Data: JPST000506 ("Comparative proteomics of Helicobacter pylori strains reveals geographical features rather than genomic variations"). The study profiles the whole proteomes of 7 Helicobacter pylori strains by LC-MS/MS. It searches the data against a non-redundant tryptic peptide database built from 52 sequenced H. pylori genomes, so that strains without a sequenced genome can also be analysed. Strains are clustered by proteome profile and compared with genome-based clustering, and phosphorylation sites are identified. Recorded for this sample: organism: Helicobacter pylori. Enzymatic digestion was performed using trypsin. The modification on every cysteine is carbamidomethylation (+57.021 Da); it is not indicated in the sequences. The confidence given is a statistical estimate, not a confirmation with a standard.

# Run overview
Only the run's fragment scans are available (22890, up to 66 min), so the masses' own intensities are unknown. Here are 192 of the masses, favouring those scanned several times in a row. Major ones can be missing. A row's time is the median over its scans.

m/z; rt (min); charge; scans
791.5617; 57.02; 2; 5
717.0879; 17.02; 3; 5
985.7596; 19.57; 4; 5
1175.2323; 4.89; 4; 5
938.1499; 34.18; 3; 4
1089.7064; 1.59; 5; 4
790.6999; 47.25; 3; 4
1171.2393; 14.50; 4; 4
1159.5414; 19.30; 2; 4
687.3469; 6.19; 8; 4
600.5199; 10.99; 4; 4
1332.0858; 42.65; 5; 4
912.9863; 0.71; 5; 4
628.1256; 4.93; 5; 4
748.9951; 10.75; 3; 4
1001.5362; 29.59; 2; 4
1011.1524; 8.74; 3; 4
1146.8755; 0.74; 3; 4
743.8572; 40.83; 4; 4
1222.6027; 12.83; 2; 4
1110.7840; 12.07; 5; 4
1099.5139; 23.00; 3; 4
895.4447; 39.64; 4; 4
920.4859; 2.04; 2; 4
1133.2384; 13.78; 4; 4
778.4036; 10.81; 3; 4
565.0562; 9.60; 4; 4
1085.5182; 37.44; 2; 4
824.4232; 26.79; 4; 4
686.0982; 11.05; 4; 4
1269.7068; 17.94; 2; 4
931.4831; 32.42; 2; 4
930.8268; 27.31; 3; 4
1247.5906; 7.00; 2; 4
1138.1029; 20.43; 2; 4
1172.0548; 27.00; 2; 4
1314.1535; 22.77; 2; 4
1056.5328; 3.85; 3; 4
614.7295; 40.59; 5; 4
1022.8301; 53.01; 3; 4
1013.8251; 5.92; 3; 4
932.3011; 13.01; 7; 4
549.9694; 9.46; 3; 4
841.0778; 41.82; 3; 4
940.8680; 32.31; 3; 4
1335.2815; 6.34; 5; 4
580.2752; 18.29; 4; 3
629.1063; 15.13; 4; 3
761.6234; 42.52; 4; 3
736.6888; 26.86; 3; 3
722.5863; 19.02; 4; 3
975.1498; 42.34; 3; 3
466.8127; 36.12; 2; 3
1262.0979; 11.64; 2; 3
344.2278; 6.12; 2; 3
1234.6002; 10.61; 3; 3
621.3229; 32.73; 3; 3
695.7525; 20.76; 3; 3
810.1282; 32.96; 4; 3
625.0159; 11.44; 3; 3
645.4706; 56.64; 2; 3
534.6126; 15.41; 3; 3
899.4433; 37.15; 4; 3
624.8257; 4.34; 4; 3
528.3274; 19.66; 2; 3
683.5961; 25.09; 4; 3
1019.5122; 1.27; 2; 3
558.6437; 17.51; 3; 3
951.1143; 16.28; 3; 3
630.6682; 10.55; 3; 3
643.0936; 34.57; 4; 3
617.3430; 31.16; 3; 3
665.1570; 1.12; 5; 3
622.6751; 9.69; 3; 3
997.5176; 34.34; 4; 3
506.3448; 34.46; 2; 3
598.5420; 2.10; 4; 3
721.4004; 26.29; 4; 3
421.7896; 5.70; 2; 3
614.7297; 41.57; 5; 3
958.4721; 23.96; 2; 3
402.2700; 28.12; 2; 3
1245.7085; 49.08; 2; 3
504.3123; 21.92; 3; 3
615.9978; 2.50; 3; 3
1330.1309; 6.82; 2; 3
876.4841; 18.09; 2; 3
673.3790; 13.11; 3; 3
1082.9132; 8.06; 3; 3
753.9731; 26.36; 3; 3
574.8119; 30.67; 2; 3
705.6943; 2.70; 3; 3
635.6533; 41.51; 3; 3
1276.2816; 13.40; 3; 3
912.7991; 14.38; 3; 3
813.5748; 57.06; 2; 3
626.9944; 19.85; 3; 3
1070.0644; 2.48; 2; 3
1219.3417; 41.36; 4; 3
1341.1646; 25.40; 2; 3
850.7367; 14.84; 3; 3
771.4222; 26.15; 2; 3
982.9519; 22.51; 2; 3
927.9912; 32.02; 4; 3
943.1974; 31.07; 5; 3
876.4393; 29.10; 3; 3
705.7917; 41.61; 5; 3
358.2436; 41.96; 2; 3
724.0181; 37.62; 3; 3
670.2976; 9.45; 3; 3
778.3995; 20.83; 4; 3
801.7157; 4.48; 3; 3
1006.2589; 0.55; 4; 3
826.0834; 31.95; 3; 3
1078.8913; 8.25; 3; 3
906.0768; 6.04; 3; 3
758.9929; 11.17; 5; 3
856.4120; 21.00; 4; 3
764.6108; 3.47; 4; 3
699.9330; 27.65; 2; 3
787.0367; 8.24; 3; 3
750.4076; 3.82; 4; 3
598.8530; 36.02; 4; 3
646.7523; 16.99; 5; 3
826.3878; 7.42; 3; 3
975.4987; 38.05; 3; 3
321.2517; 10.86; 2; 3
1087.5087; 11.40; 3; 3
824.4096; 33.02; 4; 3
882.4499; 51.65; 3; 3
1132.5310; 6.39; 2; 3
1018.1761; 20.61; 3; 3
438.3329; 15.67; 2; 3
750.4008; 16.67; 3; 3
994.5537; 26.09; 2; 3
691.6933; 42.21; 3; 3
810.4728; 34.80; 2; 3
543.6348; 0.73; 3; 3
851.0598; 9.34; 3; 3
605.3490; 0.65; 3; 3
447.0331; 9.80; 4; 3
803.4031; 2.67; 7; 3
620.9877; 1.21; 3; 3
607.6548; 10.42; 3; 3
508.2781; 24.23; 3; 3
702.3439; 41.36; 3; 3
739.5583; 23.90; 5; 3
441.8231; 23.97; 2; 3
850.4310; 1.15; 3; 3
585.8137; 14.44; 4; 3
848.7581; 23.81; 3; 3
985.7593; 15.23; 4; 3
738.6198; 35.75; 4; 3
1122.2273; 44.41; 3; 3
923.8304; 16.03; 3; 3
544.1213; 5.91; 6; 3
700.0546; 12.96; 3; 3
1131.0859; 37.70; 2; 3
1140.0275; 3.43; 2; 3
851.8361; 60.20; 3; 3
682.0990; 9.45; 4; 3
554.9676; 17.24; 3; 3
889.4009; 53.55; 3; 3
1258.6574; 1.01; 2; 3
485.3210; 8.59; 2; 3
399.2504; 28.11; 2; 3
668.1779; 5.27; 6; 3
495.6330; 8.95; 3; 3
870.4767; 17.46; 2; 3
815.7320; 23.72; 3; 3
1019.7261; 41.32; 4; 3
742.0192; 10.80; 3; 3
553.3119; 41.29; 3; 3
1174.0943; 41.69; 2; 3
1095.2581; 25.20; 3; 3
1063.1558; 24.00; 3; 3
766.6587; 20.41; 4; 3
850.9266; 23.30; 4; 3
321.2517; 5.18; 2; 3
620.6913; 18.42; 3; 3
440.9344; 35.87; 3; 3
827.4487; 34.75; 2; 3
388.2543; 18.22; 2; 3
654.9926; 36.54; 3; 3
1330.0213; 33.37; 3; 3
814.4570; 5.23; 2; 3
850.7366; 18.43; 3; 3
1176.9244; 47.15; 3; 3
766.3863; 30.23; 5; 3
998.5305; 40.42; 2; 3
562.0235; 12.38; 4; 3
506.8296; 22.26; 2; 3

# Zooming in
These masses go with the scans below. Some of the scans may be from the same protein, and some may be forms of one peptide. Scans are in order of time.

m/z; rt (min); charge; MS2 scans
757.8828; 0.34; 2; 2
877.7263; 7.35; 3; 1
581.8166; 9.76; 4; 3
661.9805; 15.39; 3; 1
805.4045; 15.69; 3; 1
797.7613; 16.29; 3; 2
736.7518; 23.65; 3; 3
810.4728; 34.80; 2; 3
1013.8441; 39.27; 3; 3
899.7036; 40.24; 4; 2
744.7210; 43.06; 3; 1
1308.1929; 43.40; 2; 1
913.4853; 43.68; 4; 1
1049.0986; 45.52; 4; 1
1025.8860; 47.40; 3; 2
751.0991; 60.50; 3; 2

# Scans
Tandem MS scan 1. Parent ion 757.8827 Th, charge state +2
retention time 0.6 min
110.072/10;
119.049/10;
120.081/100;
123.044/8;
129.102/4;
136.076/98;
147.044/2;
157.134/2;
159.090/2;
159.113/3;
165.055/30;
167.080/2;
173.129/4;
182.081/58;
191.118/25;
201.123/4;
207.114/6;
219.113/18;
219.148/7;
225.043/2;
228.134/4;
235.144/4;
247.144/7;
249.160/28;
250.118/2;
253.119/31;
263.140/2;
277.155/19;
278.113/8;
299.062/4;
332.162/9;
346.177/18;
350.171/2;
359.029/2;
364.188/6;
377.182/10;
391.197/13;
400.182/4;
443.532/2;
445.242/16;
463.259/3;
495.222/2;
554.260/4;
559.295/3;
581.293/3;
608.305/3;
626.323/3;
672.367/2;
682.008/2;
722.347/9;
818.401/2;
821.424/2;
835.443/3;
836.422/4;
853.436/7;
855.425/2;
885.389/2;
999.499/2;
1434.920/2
Peak labels:
m/z 120.081: immonium F
m/z 136.076: immonium Y
m/z 182.081: y1
m/z 191.118: FA-CO internal
m/z 219.113: FA internal
m/z 219.148: VF-CO internal
m/z 228.134: LN internal
m/z 235.144: VY-CO internal
m/z 247.144: VF internal
m/z 249.160: a2
m/z 250.118: NY-CO internal
m/z 253.119: y2
m/z 263.140: VY internal
m/z 277.155: b2
m/z 278.113: NY internal
m/z 332.162: YSV-H2O internal
m/z 346.177: b3-H2O
m/z 350.171: YSV internal
m/z 364.188: b3
m/z 377.182: NYV internal
m/z 391.197: YLN internal
m/z 400.182: y3
m/z 445.242: b4-H2O
m/z 463.259: b4
m/z 554.260: YLNY internal
m/z 608.305: b5-H2O
m/z 626.323: b5
m/z 835.443: b7-H2O
m/z 836.422: b7-NH3
m/z 853.436: b7
m/z 999.499: b8-NH3
Peptide: LYSVYLNYVFAY
Certainty: 0.99
Protein: HopQ (hopQ, Q3KRX2)

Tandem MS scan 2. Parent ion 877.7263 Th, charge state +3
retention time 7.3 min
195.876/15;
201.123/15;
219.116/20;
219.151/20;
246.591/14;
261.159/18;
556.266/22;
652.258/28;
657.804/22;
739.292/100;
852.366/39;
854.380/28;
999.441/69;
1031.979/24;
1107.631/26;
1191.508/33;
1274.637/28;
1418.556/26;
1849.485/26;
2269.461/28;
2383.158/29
Peak labels:
m/z 201.123: IS internal
m/z 219.151: a2
m/z 261.159: FI internal
m/z 652.258: y5
m/z 739.292: y6
m/z 852.366: y7
m/z 999.441: y8
Peptide: FVAFGGDGASYDIGFQFISGCMER
Certainty: 0.60
Protein: a variant or close relative of PorB subunit of pyruvate:flavodoxin oxidoreductase (porB, O68224), if the peptide is right

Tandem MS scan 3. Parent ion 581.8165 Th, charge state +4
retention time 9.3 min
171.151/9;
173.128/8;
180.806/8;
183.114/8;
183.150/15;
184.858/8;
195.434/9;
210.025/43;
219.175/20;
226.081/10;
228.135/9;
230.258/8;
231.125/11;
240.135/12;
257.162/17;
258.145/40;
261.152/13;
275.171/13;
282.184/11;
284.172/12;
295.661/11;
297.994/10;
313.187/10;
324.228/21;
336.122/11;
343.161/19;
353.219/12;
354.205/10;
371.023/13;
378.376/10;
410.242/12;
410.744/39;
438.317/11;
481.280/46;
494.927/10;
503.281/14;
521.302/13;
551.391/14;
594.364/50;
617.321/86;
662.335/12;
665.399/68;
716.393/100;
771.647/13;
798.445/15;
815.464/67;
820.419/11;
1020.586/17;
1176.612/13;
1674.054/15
Peak labels: no assignments
Peptide: none found

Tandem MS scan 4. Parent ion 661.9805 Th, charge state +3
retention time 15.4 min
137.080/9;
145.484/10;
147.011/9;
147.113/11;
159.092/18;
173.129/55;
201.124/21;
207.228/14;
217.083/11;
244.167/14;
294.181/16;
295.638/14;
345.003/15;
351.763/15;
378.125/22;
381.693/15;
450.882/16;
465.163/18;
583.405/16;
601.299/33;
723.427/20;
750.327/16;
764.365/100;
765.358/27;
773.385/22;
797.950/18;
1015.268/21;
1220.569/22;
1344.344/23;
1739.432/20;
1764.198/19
Peak labels: no assignments
Peptide: unassigned

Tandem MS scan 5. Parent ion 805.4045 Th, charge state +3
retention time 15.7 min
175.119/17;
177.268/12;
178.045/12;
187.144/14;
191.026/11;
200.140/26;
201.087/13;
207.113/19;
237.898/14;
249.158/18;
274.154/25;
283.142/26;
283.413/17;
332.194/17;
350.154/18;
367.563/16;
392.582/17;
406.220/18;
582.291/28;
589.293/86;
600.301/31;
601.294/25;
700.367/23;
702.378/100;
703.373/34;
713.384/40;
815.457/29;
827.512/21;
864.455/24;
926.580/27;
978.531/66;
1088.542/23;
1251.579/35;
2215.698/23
Peak labels: no assignments
Peptide: no peptide assigned

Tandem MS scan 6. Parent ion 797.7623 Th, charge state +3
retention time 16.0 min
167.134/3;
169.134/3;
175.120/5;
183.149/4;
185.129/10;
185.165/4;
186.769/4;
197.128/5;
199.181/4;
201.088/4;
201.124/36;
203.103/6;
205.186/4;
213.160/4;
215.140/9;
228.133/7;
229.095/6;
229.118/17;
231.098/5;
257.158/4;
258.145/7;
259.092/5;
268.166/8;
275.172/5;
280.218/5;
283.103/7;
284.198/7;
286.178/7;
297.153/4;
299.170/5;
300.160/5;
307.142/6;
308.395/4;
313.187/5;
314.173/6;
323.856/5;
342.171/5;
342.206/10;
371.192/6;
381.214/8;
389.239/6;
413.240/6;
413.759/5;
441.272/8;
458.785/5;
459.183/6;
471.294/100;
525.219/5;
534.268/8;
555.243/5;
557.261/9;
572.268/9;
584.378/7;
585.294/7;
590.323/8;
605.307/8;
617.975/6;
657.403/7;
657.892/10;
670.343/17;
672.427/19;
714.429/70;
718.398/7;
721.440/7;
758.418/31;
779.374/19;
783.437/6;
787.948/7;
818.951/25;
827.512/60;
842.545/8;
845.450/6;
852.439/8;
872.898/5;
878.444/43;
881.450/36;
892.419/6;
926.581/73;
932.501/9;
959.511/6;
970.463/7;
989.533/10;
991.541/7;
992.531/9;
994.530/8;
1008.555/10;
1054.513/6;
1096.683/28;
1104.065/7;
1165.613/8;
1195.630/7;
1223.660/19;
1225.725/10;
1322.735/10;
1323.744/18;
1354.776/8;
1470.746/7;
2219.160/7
Peak labels:
m/z 185.129: b2
m/z 258.145: y2-NH3
m/z 268.166: b3-H2O
m/z 275.172: y2
m/z 286.178: b3
m/z 471.294: y4
m/z 584.378: y5
m/z 718.398: y12^2
m/z 721.440: y6
m/z 991.541: y8-NH3
m/z 1008.555: y8
m/z 1104.065: y19^2
m/z 1223.660: y10
m/z 1322.735: y11
Peptide: ALTENNIAEIVSQWTHIPVQK
Certainty: 0.99
Protein: Chaperone protein ClpB (clpB, Q9ZMH1)

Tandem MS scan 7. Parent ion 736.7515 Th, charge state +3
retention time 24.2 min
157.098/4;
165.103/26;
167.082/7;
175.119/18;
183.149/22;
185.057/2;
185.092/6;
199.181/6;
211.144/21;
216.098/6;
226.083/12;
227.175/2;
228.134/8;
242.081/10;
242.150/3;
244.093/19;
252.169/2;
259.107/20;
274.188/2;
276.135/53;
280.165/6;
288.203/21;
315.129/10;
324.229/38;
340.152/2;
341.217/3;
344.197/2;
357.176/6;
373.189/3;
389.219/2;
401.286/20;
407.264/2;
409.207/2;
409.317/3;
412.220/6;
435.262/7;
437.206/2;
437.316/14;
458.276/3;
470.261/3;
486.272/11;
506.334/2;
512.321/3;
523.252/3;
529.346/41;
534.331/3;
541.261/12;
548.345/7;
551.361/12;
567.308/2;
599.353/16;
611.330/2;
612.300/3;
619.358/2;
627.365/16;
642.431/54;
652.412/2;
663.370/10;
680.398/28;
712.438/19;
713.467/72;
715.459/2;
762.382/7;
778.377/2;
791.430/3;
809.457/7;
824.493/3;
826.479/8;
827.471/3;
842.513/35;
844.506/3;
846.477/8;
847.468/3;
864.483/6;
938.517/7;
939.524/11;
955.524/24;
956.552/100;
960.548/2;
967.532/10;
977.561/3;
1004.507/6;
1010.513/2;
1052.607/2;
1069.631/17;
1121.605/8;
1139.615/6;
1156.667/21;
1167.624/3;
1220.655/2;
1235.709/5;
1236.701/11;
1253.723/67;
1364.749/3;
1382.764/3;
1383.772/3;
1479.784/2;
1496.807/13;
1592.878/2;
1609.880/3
Peak labels:
m/z 157.098: PS-CO internal
m/z 167.082: PS-H2O internal
m/z 175.119: y1
m/z 183.149: PI-CO internal
m/z 185.092: PS internal
m/z 199.181: IL-CO internal
m/z 211.144: PI internal
m/z 216.098: NE-CO internal
m/z 226.083: NE-H2O internal
m/z 227.175: IL internal
m/z 228.134: LN internal
m/z 242.150: LQ internal
m/z 244.093: NE internal
m/z 259.107: b2-NH3
m/z 276.135: b2
m/z 288.203: y2
m/z 315.129: NEA internal
m/z 324.229: PIL internal
m/z 341.217: LLN internal
m/z 357.176: LNE internal
m/z 373.189: b3
m/z 401.286: y3
m/z 412.220: PSIN internal
m/z 437.316: PILL internal
m/z 458.276: a4
m/z 470.261: y8-NH3^2
m/z 486.272: b4
m/z 512.321: y4-NH3
m/z 529.346: y4
m/z 541.261: PSINE internal
m/z 599.353: b5
m/z 612.300: PSINEA internal
m/z 627.365: y11^2
m/z 642.431: y5
m/z 680.398: PILLNE internal
m/z 712.438: b6
m/z 713.467: y6
m/z 809.457: b7-NH3
m/z 824.493: y7-H2O
m/z 826.479: b7
m/z 842.513: y7
m/z 939.524: y8-NH3
m/z 955.524: b8
m/z 956.552: y8
m/z 1052.607: y9-NH3
m/z 1069.631: y9
m/z 1121.605: b10-H2O
m/z 1139.615: b10
m/z 1156.667: y10
m/z 1235.709: y11-H2O
m/z 1236.701: y11-NH3
m/z 1253.723: y11
m/z 1364.749: y12-H2O
m/z 1382.764: y12
m/z 1383.772: y12 13C
m/z 1479.784: y13-NH3
m/z 1496.807: y13
m/z 1592.878: y14-NH3
m/z 1609.880: y14
Peptide: FQPILLNEPSINEALQILR
Certainty: 0.99
Protein: Chaperone protein ClpB (clpB, Q9ZMH1)

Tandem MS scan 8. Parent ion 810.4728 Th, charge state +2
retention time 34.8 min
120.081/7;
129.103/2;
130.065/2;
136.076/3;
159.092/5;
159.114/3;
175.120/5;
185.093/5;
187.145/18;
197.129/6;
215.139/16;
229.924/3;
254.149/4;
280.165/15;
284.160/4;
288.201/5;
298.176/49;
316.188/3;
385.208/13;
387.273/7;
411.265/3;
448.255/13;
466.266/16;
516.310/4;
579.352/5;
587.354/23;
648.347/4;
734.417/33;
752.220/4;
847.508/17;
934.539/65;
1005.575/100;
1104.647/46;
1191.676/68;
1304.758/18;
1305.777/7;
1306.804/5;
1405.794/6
Peak labels:
m/z 120.081: immonium F
m/z 175.120: y1
m/z 187.145: a2
m/z 197.129: b2-H2O
m/z 215.139: b2
m/z 288.201: y2
m/z 298.176: b3-H2O
m/z 316.188: b3
m/z 387.273: y3
m/z 411.265: b4-H2O
m/z 516.310: b5
m/z 587.354: y5
m/z 734.417: y6
m/z 847.508: y7
m/z 934.539: y8
m/z 1005.575: y9
m/z 1191.676: y11
m/z 1304.758: y12
Peptide: ITTLSVASLFAEVIR
Certainty: 0.99
Protein: Ribose-phosphate pyrophosphokinase (prs, Q9ZLA1)

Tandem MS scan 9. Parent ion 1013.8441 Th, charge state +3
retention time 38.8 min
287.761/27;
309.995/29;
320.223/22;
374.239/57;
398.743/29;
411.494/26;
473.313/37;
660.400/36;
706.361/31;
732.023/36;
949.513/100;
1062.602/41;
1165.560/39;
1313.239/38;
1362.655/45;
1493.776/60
Peak labels:
m/z 374.239: y3
m/z 473.313: y4
m/z 949.513: y8
m/z 1062.602: y9
m/z 1493.776: y13
Peptide: NNHFSM[Oxidation]GLFGGIALAGTSWLNSQFVNLK
Certainty: 0.60
Protein: a variant or close relative of HopQ (hopQ, Q3KRX2), if the peptide is right

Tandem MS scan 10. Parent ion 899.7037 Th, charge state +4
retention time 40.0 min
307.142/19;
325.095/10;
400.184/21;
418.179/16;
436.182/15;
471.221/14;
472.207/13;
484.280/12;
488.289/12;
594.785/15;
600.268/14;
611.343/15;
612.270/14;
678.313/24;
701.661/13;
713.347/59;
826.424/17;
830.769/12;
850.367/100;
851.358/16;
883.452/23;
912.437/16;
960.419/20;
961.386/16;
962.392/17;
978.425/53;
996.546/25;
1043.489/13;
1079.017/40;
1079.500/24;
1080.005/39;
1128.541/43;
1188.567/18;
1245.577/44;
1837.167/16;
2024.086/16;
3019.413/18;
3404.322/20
Peak labels:
m/z 307.142: y2
m/z 400.184: AQAE internal
m/z 418.179: y3-H2O
m/z 436.182: y3
m/z 594.785: y10^2
m/z 678.313: y5
m/z 850.367: y7
m/z 960.419: y8-H2O
m/z 961.386: y8-NH3
m/z 962.392: y8-NH3 13C
m/z 978.425: y8
m/z 1079.500: y19^2
m/z 1080.005: y19^2 13C
m/z 1188.567: y10
m/z 1245.577: y11
Peptide: ANAQAEILSLAQQVADNFHSIQGPIQGDLEECK via the M+1 peak
Certainty: 0.70
Next best: AN[Deamidated]AQAEILSLAQQVADNFHSIQGPIQGDLEECK (0.05)
Protein: Outer membrane protein (omp29, A0A7G1HM45), if the peptide is right

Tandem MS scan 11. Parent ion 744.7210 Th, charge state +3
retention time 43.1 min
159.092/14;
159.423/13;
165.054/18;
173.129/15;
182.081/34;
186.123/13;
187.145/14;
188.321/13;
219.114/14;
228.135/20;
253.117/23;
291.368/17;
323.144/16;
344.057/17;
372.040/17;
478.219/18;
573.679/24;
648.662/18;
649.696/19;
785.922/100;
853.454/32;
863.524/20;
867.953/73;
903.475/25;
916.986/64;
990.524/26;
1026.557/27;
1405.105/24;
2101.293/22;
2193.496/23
Peak labels:
m/z 182.081: y1
m/z 253.117: y2
m/z 785.922: b12^2
m/z 916.986: b14^2
m/z 990.524: b15^2
Peptide: LEYRRLYSVYLNYVFAY
Certainty: 0.90
Protein: HopQ (hopQ, Q3KRX2)

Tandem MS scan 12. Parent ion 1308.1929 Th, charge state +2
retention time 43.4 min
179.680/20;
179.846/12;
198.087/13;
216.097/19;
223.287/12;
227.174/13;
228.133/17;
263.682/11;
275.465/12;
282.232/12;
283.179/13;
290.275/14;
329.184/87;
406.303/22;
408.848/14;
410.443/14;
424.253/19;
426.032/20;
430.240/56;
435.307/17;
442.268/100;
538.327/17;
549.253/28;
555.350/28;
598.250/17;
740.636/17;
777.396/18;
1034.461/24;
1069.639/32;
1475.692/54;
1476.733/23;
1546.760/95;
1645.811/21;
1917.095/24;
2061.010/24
Peak labels:
m/z 198.087: b2-H2O
m/z 216.097: b2
m/z 227.174: IL internal
m/z 228.133: NL internal
m/z 329.184: b3
m/z 424.253: b4-H2O
m/z 442.268: b4
m/z 538.327: b5-NH3
m/z 549.253: y5
m/z 555.350: b5
m/z 1034.461: y9
m/z 1069.639: b10
m/z 1546.760: y15
m/z 1645.811: y16
m/z 2061.010: y20
Peptide: NTILILTSNVASGALLEENLSEADK
Certainty: 0.90
Protein: a variant or close relative of Chaperone protein ClpB (clpB, Q9ZMH1)

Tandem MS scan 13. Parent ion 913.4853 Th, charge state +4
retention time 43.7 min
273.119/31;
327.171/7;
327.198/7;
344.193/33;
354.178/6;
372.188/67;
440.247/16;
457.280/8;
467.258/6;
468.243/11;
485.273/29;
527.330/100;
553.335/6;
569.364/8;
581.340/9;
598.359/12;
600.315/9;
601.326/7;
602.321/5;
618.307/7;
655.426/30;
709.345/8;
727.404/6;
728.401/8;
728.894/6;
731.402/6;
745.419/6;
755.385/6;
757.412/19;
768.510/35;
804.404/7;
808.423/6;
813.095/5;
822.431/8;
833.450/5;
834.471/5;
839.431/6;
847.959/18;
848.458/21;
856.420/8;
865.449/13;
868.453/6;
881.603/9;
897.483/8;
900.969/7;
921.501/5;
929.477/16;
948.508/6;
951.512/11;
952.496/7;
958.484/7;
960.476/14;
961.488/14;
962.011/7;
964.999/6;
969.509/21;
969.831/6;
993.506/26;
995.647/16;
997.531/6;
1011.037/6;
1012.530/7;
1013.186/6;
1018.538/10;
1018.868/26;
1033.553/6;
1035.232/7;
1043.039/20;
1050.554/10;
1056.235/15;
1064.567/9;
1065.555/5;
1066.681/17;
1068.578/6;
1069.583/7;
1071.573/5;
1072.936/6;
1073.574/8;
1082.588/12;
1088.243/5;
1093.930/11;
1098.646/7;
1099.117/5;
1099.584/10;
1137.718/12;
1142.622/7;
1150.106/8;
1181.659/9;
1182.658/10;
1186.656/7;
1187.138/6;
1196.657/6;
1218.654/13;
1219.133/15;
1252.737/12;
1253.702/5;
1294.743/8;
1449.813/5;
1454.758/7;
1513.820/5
Peak labels:
m/z 273.119: b3
m/z 344.193: a4
m/z 354.178: b4-H2O
m/z 372.188: b4
m/z 457.280: a5
m/z 467.258: y13^3
m/z 468.243: b5-NH3
m/z 485.273: b5
m/z 527.330: y5
m/z 569.364: y11^2
m/z 598.359: b6
m/z 655.426: y6
m/z 727.404: b7-H2O
m/z 728.401: b7-NH3
m/z 728.894: y14^2
m/z 745.419: b7
m/z 757.412: y15^2
m/z 768.510: y7
m/z 833.450: y17-CH4SO^2
m/z 865.449: y17^2
m/z 881.603: y8
m/z 897.483: b17^2
m/z 900.969: y18^2
m/z 929.477: y19^2
m/z 964.999: y20^2
m/z 969.509: y29^3
m/z 993.506: y21^2
m/z 995.647: y9
m/z 1011.037: y22-CH4SO^2
m/z 1018.538: y30^3
m/z 1018.868: y30^3 13C
m/z 1043.039: y22^2
m/z 1056.235: y31^3
m/z 1066.681: y10
m/z 1093.930: y32^3
m/z 1099.584: y23^2
m/z 1137.718: y11
m/z 1150.106: y24^2
m/z 1218.654: y25^2
m/z 1252.737: y12
m/z 1449.813: y15-CH4SO
m/z 1513.820: y15
Peptide: SANVILFIDEIHTIVGAGASEGGM[Oxidation]DAANILKPALAR
Certainty: 0.99
Protein: Chaperone protein ClpB (clpB, Q9ZMH1)

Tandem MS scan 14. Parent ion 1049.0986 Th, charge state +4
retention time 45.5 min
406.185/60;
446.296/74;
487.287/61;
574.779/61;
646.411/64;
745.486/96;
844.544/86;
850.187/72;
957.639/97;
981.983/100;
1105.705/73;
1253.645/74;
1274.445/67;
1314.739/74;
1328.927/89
Peak labels:
m/z 446.296: y4
m/z 487.287: LPYI internal
m/z 646.411: y6
m/z 745.486: y7
m/z 844.544: y8
m/z 957.639: y9
m/z 981.983: b17-NH3^2
Peptide: VDSEIFLNHTNFFNSLTLPYILLGLLLFIVVISSLVK via the M+1 peak
Certainty: 0.40
Next best: VDSEIFLNHTNFFN[Deamidated]SLTLPYILLGLLLFIVVISSLVK (0.05); VDSEIFLN[Deamidated]HTNFFNSLTLPYILLGLLLFIVVISSLVK (0.05); VDSEIFLNHTN[Deamidated]FFNSLTLPYILLGLLLFIVVISSLVK (0.05)
Protein: Cytochrome c biogenesis protein CcsA (ccsA, A0AAE7AP74), if the peptide is right

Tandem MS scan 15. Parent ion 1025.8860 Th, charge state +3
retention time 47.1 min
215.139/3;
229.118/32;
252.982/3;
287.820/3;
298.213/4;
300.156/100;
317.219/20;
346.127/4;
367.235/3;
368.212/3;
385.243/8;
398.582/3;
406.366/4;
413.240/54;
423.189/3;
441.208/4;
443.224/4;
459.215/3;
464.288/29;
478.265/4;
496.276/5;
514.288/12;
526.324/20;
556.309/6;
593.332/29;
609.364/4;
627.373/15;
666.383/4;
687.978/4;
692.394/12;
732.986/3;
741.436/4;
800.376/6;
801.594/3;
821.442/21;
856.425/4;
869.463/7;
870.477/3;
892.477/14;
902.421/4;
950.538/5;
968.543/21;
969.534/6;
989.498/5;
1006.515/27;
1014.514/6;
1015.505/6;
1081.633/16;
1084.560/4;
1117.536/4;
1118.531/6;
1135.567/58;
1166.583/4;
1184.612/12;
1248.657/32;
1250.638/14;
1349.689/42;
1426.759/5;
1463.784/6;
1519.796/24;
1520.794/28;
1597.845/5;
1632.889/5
Peak labels:
m/z 229.118: b2
m/z 300.156: b3
m/z 385.243: a4
m/z 413.240: b4
m/z 609.364: b6
m/z 870.477: b8
m/z 969.534: b9
Peptide: IDAIVPFNVLGLEDFECIVSVELDKLK
Certainty: 0.60
Protein: a variant or close relative of Chaperone protein ClpB (BIZ48_02615, A0A1Q9JAK5), if the peptide is right

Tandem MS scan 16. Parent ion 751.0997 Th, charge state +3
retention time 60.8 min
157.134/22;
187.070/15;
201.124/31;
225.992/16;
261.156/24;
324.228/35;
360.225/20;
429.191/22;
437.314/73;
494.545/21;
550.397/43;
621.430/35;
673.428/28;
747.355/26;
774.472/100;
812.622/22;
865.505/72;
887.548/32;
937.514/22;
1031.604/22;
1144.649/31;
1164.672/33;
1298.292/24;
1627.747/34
Peak labels: no assignments
Peptide: none found

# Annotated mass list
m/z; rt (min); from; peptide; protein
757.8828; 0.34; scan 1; LYSVYLNYVFAY; hopQ
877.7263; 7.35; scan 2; FVAFGGDGASYDIGFQFISGCMER (uncertain); a variant or close relative of porB, if the peptide is right
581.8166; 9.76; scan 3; unassigned; -
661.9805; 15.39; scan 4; unassigned; -
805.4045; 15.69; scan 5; unassigned; -
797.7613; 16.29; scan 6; ALTENNIAEIVSQWTHIPVQK; clpB
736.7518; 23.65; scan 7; FQPILLNEPSINEALQILR; clpB
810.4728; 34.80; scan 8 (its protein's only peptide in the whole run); ITTLSVASLFAEVIR; prs (rests on one peptide)
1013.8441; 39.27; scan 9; NNHFSM[Oxidation]GLFGGIALAGTSWLNSQFVNLK (uncertain); a variant or close relative of hopQ, if the peptide is right
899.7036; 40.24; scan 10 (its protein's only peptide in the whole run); ANAQAEILSLAQQVADNFHSIQGPIQGDLEECK via the M+1 peak (uncertain); omp29, if the peptide is right (rests on one peptide)
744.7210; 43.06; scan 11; LEYRRLYSVYLNYVFAY; hopQ
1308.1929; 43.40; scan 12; NTILILTSNVASGALLEENLSEADK; a variant or close relative of clpB
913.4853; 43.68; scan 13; SANVILFIDEIHTIVGAGASEGGM[Oxidation]DAANILKPALAR; clpB
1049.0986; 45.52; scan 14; VDSEIFLNHTNFFNSLTLPYILLGLLLFIVVISSLVK via the M+1 peak (only a guess); ccsA, if the peptide is right
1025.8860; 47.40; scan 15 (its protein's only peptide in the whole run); IDAIVPFNVLGLEDFECIVSVELDKLK (uncertain); a variant or close relative of Chaperone protein ClpB (A0A1Q9JAK5), if the peptide is right (rests on one peptide)
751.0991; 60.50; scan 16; unassigned; -

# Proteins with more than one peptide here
- Scans 1 and 11: 2 peptides of HopQ (hopQ, Q3KRX2). These scans cover residues 624-640 of its 640 residues. Scan 9 may belong here too.
- Scans 6, 7, 12 and 13: 4 peptides of Chaperone protein ClpB (clpB, Q9ZMH1) or of its close relatives.